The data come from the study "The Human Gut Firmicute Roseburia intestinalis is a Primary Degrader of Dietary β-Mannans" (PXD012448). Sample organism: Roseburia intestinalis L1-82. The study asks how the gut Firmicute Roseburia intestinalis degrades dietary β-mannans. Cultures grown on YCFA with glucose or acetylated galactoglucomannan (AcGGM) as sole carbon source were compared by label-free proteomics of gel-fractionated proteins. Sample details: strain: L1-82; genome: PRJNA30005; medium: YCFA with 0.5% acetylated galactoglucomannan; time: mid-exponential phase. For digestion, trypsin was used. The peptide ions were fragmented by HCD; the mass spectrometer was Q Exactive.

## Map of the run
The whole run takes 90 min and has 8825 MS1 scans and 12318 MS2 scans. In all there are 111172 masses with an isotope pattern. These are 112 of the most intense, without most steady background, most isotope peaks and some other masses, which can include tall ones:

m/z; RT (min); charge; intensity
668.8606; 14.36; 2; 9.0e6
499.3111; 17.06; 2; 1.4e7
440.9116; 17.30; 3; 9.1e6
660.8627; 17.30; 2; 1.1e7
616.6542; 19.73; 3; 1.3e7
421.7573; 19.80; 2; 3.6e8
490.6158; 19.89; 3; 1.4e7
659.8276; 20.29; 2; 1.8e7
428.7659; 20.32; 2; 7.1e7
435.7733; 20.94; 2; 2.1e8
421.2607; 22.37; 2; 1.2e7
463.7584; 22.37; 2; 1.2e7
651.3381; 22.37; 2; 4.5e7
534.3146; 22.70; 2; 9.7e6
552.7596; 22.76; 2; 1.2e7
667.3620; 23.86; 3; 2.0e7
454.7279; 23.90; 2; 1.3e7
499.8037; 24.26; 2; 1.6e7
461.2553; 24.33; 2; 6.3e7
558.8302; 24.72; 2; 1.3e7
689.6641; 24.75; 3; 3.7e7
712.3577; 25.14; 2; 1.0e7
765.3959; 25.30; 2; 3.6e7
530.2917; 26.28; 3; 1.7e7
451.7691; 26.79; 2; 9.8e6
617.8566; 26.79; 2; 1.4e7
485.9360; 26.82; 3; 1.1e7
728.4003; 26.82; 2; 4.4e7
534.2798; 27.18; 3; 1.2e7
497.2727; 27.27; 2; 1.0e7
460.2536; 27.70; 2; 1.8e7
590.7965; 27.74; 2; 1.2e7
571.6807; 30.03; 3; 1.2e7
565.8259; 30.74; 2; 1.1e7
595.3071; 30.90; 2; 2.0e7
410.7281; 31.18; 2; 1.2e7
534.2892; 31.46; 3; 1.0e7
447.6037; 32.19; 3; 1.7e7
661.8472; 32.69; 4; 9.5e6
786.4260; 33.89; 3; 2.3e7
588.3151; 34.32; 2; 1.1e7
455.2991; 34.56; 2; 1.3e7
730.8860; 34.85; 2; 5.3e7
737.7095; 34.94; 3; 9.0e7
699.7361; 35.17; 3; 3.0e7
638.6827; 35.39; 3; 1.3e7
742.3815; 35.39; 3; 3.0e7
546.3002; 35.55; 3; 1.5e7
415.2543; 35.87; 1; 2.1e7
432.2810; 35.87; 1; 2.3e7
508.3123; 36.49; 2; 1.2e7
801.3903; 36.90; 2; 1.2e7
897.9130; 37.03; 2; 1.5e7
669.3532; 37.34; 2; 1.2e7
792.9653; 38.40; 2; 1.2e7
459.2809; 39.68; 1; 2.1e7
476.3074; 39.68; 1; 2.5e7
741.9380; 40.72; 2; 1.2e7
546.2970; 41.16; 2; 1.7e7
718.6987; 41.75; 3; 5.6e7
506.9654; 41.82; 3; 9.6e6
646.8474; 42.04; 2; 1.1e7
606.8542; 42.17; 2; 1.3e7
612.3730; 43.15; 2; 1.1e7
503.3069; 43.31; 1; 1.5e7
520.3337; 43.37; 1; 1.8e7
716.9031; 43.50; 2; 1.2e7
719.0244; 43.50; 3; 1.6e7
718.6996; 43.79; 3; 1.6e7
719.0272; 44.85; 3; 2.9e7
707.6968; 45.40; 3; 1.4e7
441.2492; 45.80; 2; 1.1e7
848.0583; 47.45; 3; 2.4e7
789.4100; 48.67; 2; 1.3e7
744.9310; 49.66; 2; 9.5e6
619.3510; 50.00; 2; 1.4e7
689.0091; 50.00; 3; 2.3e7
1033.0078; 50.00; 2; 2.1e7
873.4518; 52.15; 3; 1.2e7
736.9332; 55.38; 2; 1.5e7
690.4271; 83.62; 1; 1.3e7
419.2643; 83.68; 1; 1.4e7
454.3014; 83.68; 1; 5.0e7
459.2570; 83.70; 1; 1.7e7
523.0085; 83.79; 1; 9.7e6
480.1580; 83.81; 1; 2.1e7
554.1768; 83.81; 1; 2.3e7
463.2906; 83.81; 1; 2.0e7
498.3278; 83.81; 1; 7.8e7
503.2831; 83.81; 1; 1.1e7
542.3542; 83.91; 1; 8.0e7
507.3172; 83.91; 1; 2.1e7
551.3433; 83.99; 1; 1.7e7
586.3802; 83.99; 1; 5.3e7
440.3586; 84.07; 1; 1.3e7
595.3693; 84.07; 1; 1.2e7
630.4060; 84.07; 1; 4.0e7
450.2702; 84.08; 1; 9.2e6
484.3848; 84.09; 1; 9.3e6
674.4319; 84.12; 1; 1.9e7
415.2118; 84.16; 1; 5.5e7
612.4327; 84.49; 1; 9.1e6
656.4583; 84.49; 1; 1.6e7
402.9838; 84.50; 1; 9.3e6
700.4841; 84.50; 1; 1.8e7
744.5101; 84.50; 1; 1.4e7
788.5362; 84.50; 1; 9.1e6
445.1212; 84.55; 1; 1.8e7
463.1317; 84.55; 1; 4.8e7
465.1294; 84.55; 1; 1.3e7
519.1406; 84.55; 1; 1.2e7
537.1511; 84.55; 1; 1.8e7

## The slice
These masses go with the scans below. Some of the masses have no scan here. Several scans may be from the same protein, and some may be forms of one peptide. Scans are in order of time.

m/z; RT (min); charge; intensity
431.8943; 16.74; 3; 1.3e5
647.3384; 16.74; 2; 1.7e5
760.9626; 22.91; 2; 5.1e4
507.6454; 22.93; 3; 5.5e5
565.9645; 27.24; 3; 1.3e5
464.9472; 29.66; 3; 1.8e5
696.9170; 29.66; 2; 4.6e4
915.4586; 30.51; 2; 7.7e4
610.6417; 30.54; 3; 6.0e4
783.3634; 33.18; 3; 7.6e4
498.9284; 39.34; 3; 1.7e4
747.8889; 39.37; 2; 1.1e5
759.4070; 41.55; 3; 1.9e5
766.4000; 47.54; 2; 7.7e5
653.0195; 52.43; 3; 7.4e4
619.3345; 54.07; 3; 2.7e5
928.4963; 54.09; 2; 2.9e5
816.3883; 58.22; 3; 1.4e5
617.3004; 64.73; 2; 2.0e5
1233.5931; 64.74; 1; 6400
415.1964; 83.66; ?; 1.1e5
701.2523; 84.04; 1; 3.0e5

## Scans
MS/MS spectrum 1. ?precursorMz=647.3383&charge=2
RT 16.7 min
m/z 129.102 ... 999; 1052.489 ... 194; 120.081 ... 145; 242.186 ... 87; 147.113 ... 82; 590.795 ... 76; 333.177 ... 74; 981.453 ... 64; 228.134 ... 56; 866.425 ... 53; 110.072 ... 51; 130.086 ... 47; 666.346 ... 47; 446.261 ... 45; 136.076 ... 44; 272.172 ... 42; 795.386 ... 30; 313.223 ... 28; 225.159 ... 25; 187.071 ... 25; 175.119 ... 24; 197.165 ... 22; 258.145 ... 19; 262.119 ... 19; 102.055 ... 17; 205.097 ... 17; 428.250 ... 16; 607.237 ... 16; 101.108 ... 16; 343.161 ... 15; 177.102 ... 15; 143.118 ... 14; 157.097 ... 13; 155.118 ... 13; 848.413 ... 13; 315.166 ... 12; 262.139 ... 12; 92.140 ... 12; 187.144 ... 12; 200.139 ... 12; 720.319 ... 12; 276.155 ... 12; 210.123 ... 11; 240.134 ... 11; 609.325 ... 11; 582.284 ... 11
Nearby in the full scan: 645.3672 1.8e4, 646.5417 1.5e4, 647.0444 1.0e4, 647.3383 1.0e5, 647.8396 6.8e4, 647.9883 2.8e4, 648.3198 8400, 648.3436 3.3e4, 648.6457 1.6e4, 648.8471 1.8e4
Explained peaks:
129.10 y1-H2O
1052.49 y10
242.19 b2
147.11 y1
590.80 y11^2+
333.18 y3
981.45 y9
866.43 y8
130.09 y1-NH3
666.35 y6
446.26 y4
136.08 immonium Y
795.39 y7
313.22 b3
225.16 b2-NH3
258.15 y2-H2O
102.06 immonium E
428.25 b4
101.11 immonium K
848.41 b8
315.17 y3-H2O
276.16 y2
609.33 y5
582.28 y11-NH3^2+
Best hit: LKADAEGYLGEK, probability 99%

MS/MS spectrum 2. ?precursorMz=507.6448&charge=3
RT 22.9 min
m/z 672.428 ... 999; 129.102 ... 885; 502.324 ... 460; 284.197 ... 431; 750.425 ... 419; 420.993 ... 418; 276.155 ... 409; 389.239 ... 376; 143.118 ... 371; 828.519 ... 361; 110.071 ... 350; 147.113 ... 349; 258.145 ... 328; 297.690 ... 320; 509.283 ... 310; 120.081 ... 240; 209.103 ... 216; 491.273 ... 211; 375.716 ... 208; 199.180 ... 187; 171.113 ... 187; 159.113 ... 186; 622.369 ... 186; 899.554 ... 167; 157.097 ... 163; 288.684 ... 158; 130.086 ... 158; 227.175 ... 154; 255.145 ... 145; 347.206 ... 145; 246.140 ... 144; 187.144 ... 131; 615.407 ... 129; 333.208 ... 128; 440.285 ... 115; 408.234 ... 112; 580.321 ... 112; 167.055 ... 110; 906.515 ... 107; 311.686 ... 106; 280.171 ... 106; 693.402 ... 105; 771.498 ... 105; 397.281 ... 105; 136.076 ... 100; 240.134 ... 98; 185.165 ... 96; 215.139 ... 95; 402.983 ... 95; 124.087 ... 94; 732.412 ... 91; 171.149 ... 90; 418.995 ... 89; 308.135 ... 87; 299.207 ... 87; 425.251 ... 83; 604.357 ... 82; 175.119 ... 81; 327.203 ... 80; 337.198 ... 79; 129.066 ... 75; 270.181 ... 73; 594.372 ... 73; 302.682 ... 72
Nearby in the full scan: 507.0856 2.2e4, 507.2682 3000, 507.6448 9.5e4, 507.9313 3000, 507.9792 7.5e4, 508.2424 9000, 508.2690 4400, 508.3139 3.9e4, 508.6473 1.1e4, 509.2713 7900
Explained peaks:
672.43 y6
129.10 y1-H2O
502.32 y4
284.20 int(GIL)
750.43 b8
276.16 y2
389.24 y3
143.12 int(GI-CO)
828.52 y8
110.07 immonium H
147.11 y1
258.15 y2-H2O
509.28 b5
209.10 int(AH)
491.27 b5-H2O
375.72 b8^2+
199.18 int(IL-CO)
171.11 int(GI)
622.37 b6
899.55 y9
157.10 int(GV)
130.09 y1-NH3
227.18 int(IL)
255.15 b5^2+
347.21 b7^2+
246.14 b5-H2O^2+
187.14 int(TI-CO)
615.41 y5
408.23 b4
906.52 b10
311.69 b6^2+
693.40 b7
771.50 y7
397.28 int(GILI)
215.14 int(TI)
732.41 b8-H2O
425.25 b9^2+
604.36 b6-H2O
327.20 int(GVGI)
337.20 b3
129.07 int(AG)
270.18 int(VGI)
594.37 a6
302.68 b6-H2O^2+
Best hit: KAHATIAGVGILIEK, probability 99%

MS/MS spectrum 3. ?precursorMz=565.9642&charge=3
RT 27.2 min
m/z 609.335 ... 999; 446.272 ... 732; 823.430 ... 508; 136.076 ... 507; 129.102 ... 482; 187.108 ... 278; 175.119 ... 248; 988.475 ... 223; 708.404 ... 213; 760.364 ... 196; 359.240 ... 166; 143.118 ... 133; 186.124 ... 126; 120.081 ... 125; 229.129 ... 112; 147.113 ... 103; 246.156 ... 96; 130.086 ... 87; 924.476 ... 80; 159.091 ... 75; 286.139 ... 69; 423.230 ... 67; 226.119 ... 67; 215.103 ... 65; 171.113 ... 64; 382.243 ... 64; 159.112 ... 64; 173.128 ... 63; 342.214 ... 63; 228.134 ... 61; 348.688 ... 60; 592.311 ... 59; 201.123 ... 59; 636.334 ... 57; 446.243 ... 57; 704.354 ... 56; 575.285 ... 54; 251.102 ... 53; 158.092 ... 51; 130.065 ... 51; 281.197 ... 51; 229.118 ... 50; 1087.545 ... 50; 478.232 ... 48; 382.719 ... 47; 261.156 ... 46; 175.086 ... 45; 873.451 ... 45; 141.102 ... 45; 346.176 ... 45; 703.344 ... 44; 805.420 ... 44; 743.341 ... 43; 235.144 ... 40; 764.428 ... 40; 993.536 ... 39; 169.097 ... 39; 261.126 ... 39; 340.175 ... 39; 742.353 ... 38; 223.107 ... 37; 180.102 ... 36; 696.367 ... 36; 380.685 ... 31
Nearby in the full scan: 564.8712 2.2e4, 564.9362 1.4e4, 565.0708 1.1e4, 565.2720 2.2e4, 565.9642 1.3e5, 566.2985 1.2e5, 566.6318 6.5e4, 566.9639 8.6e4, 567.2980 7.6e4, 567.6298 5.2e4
Explained peaks:
609.34 y5
446.27 y4
823.43 y7
136.08 immonium Y
187.11 int(DV-CO)
175.12 y1
988.48 b9
708.40 y6
760.36 b7
359.24 y3
143.12 int(GI-CO)
186.12 b2
229.13 y2-NH3
246.16 y2
924.48 b9-CH4SO
286.14 int(GID)
215.10 int(DV)
171.11 int(GI)
382.24 b4-CH4SO
173.13 int(SL-CO)
342.21 y3-NH3
592.31 y5-NH3
201.12 int(SL)
446.24 b4
575.29 b5
251.10 int(YS)
158.09 y1-NH3
281.20 b3-H2O
229.12 int(ID)
1087.55 b10
873.45 b8
141.10 b3-H2O^2+
703.34 b6
805.42 y7-H2O
743.34 b7-NH3
993.54 y9
169.10 b2-NH3
261.13 int(LM(ox))
742.35 b7-H2O
223.11 int(YS-CO)
696.37 b7-CH4SO
380.69 b7^2+
Best hit: GKLM(ox)EQGIDVYSLAR, probability 99%

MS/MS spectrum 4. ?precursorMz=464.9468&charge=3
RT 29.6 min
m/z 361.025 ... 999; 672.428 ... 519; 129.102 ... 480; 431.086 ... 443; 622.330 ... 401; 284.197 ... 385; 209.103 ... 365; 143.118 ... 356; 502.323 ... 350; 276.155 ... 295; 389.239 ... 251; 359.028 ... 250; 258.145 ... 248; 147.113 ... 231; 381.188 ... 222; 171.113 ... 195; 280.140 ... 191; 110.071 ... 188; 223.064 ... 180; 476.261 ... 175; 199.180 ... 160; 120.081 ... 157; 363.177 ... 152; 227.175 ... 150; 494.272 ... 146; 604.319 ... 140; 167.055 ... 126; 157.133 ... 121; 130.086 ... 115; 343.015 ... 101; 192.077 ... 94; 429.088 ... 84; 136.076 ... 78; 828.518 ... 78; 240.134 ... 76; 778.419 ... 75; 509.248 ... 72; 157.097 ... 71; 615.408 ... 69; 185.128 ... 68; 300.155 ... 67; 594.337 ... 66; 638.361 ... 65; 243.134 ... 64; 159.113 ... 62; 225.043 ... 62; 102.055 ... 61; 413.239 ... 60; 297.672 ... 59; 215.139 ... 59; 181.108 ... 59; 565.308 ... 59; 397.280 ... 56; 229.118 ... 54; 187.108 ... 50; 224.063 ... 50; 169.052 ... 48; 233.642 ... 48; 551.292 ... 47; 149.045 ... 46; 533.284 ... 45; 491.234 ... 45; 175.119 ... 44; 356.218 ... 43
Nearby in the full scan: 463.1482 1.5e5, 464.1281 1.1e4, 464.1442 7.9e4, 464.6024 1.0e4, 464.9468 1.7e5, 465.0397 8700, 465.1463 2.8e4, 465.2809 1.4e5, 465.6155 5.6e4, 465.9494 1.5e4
Against scan 2, the neutral mass is about 128.09 Da lighter. Shared peaks include scan 2's y1, y2, y3, y4, y5, y6 and y8. Moved by the same mass: that scan's b3 to 209.10 (b2 here), b4 to 280.14 (b3 here), b5 to 381.19 (b4 here), b6 to 494.27 (b5 here), b7 to 565.31 (b6 here).
Explained peaks:
672.43 y6
129.10 y1-H2O
622.33 b7
284.20 int(GIL)
209.10 b2
143.12 int(GI-CO)
502.32 y4
276.16 y2
389.24 y3
258.15 y2-H2O
147.11 y1
381.19 b4
171.11 int(GI)
280.14 b3
110.07 immonium H
476.26 b5-H2O
199.18 int(IL-CO)
363.18 b4-H2O
227.18 int(IL)
494.27 b5
604.32 b7-H2O
157.13 int(IA-CO)
130.09 y1-NH3
828.52 y8
778.42 b9
157.10 int(GV)
615.41 y5
185.13 int(IA)
594.34 a7
243.13 int(IE)
102.06 immonium E
215.14 int(TI)
181.11 a2
565.31 b6
397.28 int(GILI)
356.22 int(LIE)
Best hit: AHATIAGVGILIEK, probability 99%

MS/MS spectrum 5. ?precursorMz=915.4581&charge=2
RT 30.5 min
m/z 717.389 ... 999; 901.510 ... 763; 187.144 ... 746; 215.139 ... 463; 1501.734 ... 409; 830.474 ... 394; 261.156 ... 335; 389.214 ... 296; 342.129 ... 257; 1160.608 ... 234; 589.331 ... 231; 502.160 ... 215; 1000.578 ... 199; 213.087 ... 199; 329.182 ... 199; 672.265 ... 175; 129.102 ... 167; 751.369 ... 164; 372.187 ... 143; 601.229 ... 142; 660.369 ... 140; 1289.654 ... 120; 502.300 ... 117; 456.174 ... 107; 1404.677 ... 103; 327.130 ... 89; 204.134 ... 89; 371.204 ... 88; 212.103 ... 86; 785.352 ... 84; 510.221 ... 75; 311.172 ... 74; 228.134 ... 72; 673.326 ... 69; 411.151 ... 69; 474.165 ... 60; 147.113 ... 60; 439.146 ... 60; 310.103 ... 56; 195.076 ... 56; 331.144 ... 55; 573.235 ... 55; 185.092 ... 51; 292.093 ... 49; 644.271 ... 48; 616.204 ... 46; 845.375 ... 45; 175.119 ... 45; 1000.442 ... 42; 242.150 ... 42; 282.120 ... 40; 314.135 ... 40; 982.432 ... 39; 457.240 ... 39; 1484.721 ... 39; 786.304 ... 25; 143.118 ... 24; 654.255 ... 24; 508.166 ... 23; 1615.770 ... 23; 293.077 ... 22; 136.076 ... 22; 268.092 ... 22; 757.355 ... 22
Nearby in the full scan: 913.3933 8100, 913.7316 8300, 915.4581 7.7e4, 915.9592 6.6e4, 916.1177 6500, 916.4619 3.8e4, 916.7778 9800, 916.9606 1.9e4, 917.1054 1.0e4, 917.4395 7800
Explained peaks:
717.39 y8
901.51 y10
187.14 a2
215.14 b2
1501.73 y15
830.47 y9
261.16 y3
389.21 y4
342.13 int(PDE)
1160.61 y12
589.33 y6
502.16 int(PDEC(cam))
1000.58 y11
213.09 int(PD)
329.18 b3
672.27 int(PDEC(cam)VA)
129.10 y1-H2O
751.37 y15^2+
372.19 y4-NH3
601.23 int(PDEC(cam)V)
660.37 y7
1289.65 y13
502.30 y5
456.17 int(NPDE)
1404.68 y14
327.13 int(NPD)
204.13 y2
371.20 y4-H2O
212.10 int(NP)
311.17 b3-H2O
228.13 int(LN)
147.11 y1
331.14 int(C(cam)VA)
185.09 int(PD-CO)
1000.44 b9
242.15 int(IQ)
982.43 b9-H2O
1615.77 y16
Best hit: TLNPDEC(cam)VAIGASIQGGK, probability 99%

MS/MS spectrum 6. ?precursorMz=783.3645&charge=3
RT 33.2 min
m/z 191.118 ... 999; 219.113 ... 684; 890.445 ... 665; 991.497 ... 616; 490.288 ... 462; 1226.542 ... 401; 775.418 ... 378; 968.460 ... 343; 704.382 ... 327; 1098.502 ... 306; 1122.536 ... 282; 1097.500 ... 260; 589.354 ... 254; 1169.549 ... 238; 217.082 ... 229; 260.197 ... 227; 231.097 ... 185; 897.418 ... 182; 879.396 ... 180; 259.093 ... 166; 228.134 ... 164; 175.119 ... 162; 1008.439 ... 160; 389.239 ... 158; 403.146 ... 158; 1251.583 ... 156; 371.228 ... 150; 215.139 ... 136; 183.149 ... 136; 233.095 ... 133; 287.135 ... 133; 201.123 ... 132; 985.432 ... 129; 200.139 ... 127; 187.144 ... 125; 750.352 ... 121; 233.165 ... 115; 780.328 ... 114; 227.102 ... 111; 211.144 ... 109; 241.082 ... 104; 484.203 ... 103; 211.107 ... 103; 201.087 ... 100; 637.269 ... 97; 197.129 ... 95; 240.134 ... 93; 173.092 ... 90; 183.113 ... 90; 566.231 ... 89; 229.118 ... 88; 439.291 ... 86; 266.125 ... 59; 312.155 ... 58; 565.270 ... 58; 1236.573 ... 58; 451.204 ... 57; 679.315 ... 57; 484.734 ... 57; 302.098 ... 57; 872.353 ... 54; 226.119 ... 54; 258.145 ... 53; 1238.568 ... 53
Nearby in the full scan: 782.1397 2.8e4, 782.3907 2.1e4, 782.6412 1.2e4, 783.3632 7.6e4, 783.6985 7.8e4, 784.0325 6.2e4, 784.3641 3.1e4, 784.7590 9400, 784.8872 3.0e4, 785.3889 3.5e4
Explained peaks:
191.12 a2
219.11 b2
890.45 y8
991.50 y9
490.29 y4
1226.54 b11
775.42 y7
968.46 b9
704.38 y6
1098.50 b10 13C
1122.54 y10
1097.50 b10
589.35 y5
217.08 int(TD)
260.20 y2
231.10 int(TE)
897.42 b8
259.09 int(EE)
389.24 y3
403.15 int(TDAD)
1251.58 y11
371.23 y3-H2O
233.10 int(MT)
201.12 int(VT)
241.08 int(EE-H2O)
201.09 int(AE)
173.09 int(AE-CO)
183.11 int(VT-H2O)
229.12 int(LD)
266.13 int(HQ)
451.20 int(AHQN)
484.73 b9^2+
302.10 int(DAD)
Best hit: AFLDAHQNAEEMTDADVTELK, probability 99%

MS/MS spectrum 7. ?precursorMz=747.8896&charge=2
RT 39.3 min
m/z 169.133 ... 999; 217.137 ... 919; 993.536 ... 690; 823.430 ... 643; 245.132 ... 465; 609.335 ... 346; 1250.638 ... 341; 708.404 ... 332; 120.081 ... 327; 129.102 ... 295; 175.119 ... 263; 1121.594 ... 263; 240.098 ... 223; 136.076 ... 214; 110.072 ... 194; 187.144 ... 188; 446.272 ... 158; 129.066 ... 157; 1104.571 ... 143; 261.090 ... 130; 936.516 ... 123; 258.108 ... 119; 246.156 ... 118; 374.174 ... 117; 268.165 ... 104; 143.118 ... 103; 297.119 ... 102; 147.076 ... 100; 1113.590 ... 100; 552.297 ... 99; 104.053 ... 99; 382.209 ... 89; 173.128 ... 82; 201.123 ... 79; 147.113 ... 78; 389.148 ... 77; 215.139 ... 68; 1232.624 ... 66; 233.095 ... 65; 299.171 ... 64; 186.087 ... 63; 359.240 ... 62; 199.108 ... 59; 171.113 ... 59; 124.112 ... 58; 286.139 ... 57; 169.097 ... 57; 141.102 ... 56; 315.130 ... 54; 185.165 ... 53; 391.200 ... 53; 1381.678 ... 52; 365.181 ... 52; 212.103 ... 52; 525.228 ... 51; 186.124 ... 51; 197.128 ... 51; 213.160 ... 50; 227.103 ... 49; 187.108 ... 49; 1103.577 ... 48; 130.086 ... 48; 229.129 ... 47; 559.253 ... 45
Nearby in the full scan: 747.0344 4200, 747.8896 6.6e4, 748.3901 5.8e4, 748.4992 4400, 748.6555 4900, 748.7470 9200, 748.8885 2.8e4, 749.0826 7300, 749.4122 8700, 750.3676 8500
Relative to scan 3, this peptide measures about 201.11 Da lighter. The peaks in common include that scan's y1, y2, y3, y4, y5, y6, y7 and y9. Shifted by that mass: scan 3's b4 to 245.13 (b2 here), b5 to 374.17 (b3 here), b7 to 559.25 (b5 here).
Explained peaks:
217.14 a2
993.54 y9
823.43 y7
245.13 b2
609.34 y5
1250.64 y11
708.40 y6
175.12 y1
1121.59 y10
240.10 int(EQ-H2O)
136.08 immonium Y
446.27 y4
1104.57 y10-NH3
261.09 int(ME)
936.52 y8
258.11 int(EQ)
246.16 y2
374.17 b3
143.12 int(GI-CO)
297.12 int(EQG-H2O)
552.30 y10-H2O^2+
104.05 immonium M
173.13 int(SL-CO)
201.12 int(SL)
389.15 int(MEQ)
1232.62 y11-H2O
233.10 int(ME-CO)
299.17 int(QGI)
186.09 int(QG)
359.24 y3
171.11 int(GI)
286.14 int(GID)
315.13 int(EQG)
1381.68 y12
1103.58 y10-H2O
229.13 y2-NH3
559.25 b5
Best hit: LMEQGIDVYSLAR, probability 99%

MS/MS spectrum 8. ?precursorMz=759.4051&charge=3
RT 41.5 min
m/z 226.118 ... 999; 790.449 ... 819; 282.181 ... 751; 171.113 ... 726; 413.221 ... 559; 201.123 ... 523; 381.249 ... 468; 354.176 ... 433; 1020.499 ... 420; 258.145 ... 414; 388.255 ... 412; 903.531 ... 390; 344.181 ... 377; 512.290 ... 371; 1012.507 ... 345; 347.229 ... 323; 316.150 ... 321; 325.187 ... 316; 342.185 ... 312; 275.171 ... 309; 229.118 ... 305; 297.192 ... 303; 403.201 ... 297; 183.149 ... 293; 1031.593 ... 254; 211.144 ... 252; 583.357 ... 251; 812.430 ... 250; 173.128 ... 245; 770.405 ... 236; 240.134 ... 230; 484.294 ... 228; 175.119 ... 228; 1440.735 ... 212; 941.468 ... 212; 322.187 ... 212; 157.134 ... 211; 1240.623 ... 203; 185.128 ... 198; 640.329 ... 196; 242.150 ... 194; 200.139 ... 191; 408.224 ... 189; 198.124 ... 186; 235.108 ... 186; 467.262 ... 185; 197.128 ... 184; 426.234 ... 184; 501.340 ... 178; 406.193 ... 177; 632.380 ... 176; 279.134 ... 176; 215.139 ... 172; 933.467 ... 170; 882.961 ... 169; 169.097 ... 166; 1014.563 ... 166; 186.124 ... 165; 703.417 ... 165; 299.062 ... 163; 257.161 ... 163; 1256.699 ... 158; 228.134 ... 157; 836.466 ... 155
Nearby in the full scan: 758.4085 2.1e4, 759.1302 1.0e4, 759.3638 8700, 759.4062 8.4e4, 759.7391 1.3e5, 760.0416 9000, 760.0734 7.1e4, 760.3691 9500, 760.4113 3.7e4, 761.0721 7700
Explained peaks:
790.45 y7
171.11 b2
354.18 int(PQQ)
1020.50 b9
258.15 y2-NH3
388.26 y3
903.53 y8
275.17 y2
403.20 int(ISAM)
1031.59 y9
770.41 b7
467.26 int(PQQI)
501.34 y4
632.38 y5
933.47 b8
1014.56 y9-NH3
703.42 y6
257.16 y2-H2O
1256.70 y11
Best hit: VAIDDKQYSPQQISAMILQK, probability 99%

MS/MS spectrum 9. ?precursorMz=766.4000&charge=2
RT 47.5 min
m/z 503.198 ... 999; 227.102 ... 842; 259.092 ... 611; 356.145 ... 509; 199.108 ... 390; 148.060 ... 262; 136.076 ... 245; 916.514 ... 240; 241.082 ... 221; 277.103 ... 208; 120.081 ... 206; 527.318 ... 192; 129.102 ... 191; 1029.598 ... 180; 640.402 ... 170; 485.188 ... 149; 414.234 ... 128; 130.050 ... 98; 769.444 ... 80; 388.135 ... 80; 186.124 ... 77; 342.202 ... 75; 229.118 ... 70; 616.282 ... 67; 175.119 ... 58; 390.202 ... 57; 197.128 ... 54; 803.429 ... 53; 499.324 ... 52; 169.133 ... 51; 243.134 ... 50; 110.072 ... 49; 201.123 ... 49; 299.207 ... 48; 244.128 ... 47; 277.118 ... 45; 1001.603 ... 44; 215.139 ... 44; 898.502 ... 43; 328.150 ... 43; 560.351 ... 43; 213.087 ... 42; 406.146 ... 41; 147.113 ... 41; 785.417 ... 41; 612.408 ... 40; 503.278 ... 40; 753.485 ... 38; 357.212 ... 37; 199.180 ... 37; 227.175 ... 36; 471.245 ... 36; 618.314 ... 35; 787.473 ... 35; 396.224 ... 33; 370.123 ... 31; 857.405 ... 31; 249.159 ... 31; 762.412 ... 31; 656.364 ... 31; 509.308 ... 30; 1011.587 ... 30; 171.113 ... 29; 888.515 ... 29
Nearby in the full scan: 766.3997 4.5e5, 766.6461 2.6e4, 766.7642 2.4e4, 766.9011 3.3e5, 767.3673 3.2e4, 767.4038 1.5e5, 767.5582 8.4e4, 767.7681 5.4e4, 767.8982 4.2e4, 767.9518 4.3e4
Explained peaks:
503.20 y4
227.10 int(PE)
259.09 y2-H2O
356.15 int(PEE)
199.11 int(PE-CO)
148.06 y1
916.51 b8
277.10 y2
120.08 immonium F
527.32 b5
1029.60 b9
640.40 b6
485.19 y4-H2O
414.23 b4
130.05 y1-H2O
769.44 b7
388.14 y3-H2O
186.12 int(GK)
342.20 int(DLI)
229.12 int(DL)
616.28 y5
390.20 int(IEF)
499.32 a5
243.13 int(IE)
201.12 int(DL-CO)
299.21 b3
244.13 int(KD)
277.12 int(EF)
1001.60 a9
215.14 int(IE-CO)
898.50 b8-H2O
406.15 y3
612.41 a6
357.21 int(KDL)
199.18 int(LI-CO)
227.18 int(LI)
471.25 int(DLIE)
396.22 b4-H2O
509.31 b5-H2O
1011.59 b9-H2O
171.11 b2
888.52 a8
Best hit: LGKDLIEFIPEEE, probability 99%

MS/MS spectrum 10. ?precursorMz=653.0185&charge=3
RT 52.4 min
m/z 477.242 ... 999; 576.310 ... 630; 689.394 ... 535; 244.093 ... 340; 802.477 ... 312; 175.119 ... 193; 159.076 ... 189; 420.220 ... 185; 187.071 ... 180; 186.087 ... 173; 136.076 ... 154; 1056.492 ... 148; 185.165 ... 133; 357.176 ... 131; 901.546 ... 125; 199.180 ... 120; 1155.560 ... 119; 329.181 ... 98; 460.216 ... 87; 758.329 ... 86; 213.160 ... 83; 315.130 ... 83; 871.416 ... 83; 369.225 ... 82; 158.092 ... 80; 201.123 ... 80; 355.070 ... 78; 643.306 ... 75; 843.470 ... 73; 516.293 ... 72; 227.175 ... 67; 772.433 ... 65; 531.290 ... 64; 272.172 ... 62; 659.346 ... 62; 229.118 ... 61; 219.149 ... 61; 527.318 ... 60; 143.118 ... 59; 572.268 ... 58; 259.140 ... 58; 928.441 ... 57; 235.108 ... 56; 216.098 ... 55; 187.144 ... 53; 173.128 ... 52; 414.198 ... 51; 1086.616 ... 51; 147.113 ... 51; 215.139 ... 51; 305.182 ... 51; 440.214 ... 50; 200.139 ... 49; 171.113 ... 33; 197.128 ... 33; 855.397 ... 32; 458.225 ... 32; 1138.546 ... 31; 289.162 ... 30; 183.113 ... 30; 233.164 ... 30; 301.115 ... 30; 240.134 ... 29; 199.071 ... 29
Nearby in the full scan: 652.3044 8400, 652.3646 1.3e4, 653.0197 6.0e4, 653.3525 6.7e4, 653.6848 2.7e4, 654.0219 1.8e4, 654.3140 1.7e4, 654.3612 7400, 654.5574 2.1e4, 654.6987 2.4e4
Explained peaks:
477.24 y5
576.31 y6
689.39 y7
244.09 b3
802.48 y8
175.12 y1
159.08 a2
420.22 y4
187.07 b2
186.09 int(NA)
1056.49 b11
185.17 int(VL-CO)
357.18 b4
901.55 y9
199.18 int(LL-CO)
1155.56 b12
329.18 a4
460.22 y5-NH3
758.33 b8
213.16 int(VL)
871.42 b9
158.09 y1-NH3
201.12 int(DL-CO)
643.31 b7
227.18 int(LL)
229.12 int(DL)
143.12 int(GL-CO)
572.27 b6
259.14 y2-NH3
928.44 b10
216.10 a3
187.14 int(LT-CO)
414.20 int(NADL)
1086.62 y11
215.14 int(LT)
440.21 b5-H2O
171.11 int(GL)
197.13 int(LT-H2O)
458.23 b5
1138.55 b12-NH3
301.12 int(NAD)
Best hit: DAGLTNADLGQVLLVGGSTR, probability 99%

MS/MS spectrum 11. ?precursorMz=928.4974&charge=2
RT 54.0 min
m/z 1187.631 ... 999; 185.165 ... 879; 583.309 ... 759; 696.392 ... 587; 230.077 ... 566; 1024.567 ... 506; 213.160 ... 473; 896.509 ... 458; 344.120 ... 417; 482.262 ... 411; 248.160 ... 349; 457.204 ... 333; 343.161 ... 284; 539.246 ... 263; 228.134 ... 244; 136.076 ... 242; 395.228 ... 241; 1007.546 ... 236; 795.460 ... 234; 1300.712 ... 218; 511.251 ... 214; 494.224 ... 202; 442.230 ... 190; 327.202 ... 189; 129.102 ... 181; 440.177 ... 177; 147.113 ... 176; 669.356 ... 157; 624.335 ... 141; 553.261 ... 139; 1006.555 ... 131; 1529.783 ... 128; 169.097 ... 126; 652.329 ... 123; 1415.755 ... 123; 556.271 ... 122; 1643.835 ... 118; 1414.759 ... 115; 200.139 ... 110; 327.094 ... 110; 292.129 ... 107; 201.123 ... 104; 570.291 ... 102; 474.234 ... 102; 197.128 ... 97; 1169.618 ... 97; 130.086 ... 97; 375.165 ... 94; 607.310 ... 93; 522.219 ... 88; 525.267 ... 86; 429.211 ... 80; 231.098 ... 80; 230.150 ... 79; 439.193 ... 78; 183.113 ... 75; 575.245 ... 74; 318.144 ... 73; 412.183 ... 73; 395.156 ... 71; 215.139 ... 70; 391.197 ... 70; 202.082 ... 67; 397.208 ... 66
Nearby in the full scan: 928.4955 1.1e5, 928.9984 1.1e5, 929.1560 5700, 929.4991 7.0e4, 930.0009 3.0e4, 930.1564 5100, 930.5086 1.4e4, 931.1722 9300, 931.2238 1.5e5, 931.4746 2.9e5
Explained peaks:
1187.63 y10
185.17 a2
583.31 y5
696.39 y6
230.08 int(ND)
1024.57 y9
213.16 b2
896.51 y8
344.12 int(NDN)
482.26 y4
248.16 y2
457.20 int(LNDN)
343.16 int(LND)
539.25 b5-NH3
228.13 int(LN)
136.08 immonium Y
395.23 y3
1007.55 y9-NH3
795.46 y7
1300.71 y11
442.23 b4
327.20 b3
129.10 y1-H2O
147.11 y1
669.36 b6
1006.56 y9-H2O
1529.78 y13
652.33 b6-NH3
1415.76 y12 13C
556.27 b5
1643.84 y14
1414.76 y12
200.14 int(LN-CO)
292.13 int(YQ)
201.12 int(TV)
197.13 int(IT-H2O)
1169.62 y10-H2O
130.09 y1-NH3
230.15 y2-H2O
183.11 int(TV-H2O)
215.14 int(IT)
391.20 int(NLY)
202.08 int(ND-CO)
Best hit: VLNDNLYQTVITSFTK, probability 99%

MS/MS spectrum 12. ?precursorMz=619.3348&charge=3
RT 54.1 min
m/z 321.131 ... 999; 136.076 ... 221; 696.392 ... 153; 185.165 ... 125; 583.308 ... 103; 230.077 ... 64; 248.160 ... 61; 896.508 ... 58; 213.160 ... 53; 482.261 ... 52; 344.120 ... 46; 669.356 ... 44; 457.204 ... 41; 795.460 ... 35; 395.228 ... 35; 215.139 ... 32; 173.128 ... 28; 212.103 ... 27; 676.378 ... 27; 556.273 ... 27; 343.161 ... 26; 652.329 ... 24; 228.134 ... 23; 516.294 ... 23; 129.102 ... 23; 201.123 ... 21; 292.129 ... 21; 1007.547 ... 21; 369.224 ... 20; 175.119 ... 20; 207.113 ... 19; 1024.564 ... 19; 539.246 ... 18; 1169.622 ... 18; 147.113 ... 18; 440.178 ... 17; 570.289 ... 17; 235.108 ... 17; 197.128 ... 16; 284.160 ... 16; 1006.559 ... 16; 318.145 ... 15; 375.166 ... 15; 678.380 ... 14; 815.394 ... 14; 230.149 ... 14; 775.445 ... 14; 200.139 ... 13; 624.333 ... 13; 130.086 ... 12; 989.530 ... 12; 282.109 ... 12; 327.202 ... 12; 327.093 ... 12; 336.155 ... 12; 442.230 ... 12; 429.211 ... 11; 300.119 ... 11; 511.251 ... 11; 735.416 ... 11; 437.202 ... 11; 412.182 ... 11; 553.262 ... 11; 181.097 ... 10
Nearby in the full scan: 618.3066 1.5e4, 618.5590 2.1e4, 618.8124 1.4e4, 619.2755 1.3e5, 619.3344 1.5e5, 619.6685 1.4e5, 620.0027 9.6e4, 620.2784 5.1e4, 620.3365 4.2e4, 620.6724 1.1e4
Same neutral mass as scan 11, at another charge and at about the same time. The peaks in common include that scan's y2, y3, y4, y5, y6, y7, y8 and y9.
Explained peaks:
136.08 immonium Y
696.39 y6
185.17 a2
583.31 y5
230.08 int(ND)
248.16 y2
896.51 y8
213.16 b2
482.26 y4
344.12 int(NDN)
669.36 b6
457.20 int(LNDN)
795.46 y7
395.23 y3
215.14 int(IT)
173.13 int(TV-CO)
556.27 b5
343.16 int(LND)
652.33 b6-NH3
228.13 int(LN)
129.10 y1-H2O
201.12 int(TV)
292.13 int(YQ)
1007.55 y9-NH3
207.11 int(SF-CO)
1024.56 y9
539.25 b5-NH3
1169.62 y10-H2O
147.11 y1
235.11 int(SF)
197.13 int(IT-H2O)
1006.56 y9-H2O
318.15 int(TSF-H2O)
678.38 y6-H2O
815.39 b7-NH3
230.15 y2-H2O
200.14 int(LN-CO)
130.09 y1-NH3
327.20 b3
336.16 int(TSF)
442.23 b4
437.20 int(TSFT)
Best hit: VLNDNLYQTVITSFTK, probability 99%

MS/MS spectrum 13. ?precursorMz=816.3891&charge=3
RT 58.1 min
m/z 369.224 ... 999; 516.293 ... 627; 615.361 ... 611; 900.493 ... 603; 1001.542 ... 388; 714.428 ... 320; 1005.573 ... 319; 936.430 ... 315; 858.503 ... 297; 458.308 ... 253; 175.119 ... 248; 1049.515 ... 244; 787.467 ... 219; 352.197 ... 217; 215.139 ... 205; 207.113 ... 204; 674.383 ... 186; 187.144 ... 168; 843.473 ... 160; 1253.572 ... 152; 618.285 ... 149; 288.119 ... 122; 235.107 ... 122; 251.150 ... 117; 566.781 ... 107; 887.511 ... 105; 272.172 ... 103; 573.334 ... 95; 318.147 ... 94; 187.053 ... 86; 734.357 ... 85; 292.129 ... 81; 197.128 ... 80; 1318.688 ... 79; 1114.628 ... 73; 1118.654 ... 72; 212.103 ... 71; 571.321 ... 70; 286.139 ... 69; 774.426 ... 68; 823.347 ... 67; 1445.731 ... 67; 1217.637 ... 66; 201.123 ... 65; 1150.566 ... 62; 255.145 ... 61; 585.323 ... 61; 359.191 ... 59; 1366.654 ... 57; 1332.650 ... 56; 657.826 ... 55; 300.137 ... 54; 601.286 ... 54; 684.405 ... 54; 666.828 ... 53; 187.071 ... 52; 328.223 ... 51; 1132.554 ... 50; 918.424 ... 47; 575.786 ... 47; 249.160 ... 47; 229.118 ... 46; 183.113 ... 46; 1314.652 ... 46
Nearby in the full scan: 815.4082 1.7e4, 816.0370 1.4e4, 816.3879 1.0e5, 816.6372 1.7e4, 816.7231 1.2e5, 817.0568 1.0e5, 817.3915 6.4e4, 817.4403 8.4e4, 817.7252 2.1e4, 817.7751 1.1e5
Explained peaks:
175.12 y1
251.15 b4^2+
1445.73 b13
1332.65 b12
657.83 b12-H2O^2+
666.83 b12^2+
Best hit: LMQKDDSLC(cam)IGAIM(ox)EASYQTR via the M+1 peak, probability 20%; alternatively FC(cam)EKC(cam)KAAM(ox)ANSFANSIEKPK, probability 5%
The fragments do not clearly separate these candidates.

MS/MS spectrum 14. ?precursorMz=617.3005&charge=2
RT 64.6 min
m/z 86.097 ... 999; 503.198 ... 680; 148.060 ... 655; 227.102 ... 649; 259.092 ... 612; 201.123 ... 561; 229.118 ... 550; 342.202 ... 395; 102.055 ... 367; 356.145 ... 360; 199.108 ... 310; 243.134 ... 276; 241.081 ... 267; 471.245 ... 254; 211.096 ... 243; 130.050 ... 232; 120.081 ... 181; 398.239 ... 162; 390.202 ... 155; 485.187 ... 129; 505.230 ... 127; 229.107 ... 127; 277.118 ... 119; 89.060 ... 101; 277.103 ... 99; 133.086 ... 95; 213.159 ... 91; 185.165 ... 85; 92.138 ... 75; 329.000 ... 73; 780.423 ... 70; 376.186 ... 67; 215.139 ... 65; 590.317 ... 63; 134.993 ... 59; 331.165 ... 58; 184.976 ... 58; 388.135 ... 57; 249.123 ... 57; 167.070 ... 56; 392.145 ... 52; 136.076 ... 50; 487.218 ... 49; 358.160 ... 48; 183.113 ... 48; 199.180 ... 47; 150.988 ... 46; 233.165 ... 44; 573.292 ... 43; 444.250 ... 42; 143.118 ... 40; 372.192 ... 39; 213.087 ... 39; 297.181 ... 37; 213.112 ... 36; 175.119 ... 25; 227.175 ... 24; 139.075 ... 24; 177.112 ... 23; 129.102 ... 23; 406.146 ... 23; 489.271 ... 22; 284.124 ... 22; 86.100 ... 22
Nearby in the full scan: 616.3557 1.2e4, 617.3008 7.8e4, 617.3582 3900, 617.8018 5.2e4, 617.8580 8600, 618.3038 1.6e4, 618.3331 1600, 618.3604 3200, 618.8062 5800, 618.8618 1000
Compared with scan 9, this peptide measures about 298.20 Da lighter. Recurring here: that scan's y1, y2, y3 and y4. Moved by the same mass: scan 9's b5 to 229.12 (b2 here), b6 to 342.20 (b3 here), b7 to 471.25 (b4 here).
Explained peaks:
86.10 immonium L/I
503.20 y4
148.06 y1
227.10 int(PE)
259.09 y2-H2O
201.12 a2
229.12 b2
342.20 b3
102.06 immonium E
356.15 int(PEE)
199.11 int(PE-CO)
243.13 int(IE)
471.25 b4
130.05 y1-H2O
120.08 immonium F
390.20 int(IEF)
485.19 y4-H2O
277.12 int(EF)
277.10 y2
215.14 int(IE-CO)
388.14 y3-H2O
249.12 int(EF-CO)
199.18 int(LI-CO)
372.19 int(IEF-H2O)
227.18 int(LI)
406.15 y3
Best hit: DLIEFIPEEE, probability 99%

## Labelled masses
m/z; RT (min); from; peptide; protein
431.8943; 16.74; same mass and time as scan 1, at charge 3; LKADAEGYLGEK; dnaK
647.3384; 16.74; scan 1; LKADAEGYLGEK; dnaK
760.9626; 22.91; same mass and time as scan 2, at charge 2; KAHATIAGVGILIEK; xpt
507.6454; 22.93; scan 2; KAHATIAGVGILIEK; xpt
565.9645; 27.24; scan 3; GKLM(ox)EQGIDVYSLAR; xpt
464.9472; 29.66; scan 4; AHATIAGVGILIEK; xpt
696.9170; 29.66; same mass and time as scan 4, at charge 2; AHATIAGVGILIEK; xpt
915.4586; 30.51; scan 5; TLNPDEC(cam)VAIGASIQGGK; dnaK
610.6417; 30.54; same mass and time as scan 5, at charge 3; TLNPDEC(cam)VAIGASIQGGK; dnaK
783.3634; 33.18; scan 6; AFLDAHQNAEEMTDADVTELK; dnaK
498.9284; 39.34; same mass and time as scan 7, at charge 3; LMEQGIDVYSLAR; xpt
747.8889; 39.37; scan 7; LMEQGIDVYSLAR; xpt
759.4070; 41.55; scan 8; VAIDDKQYSPQQISAMILQK; dnaK
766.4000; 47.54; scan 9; LGKDLIEFIPEEE; xpt
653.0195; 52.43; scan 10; DAGLTNADLGQVLLVGGSTR; dnaK
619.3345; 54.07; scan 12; VLNDNLYQTVITSFTK; xpt
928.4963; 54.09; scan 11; VLNDNLYQTVITSFTK; xpt
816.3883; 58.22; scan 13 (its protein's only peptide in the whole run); LMQKDDSLC(cam)IGAIM(ox)EASYQTR via the M+1 peak (only a guess); Cyclic nucleotide-binding domain-containing protein (C7G6R8), if the peptide is right (rests on one peptide)
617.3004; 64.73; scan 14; DLIEFIPEEE; xpt
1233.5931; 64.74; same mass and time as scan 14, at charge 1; DLIEFIPEEE; xpt
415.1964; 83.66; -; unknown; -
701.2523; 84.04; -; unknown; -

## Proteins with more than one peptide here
- Scans 1, 5, 6, 8 and 10: 5 peptides of Chaperone protein DnaK (dnaK, C7GAI2). These scans cover residues 79-110, 297-316, 335-352 and 547-567 of its 627 residues.
- Scans 2, 3, 4, 7, 9, 11, 12 and 14: 7 peptides of Xanthine phosphoribosyltransferase (xpt, C7GE66). These scans cover residues 89-104, 145-159, 166-180 and 184-196 of its 196 residues.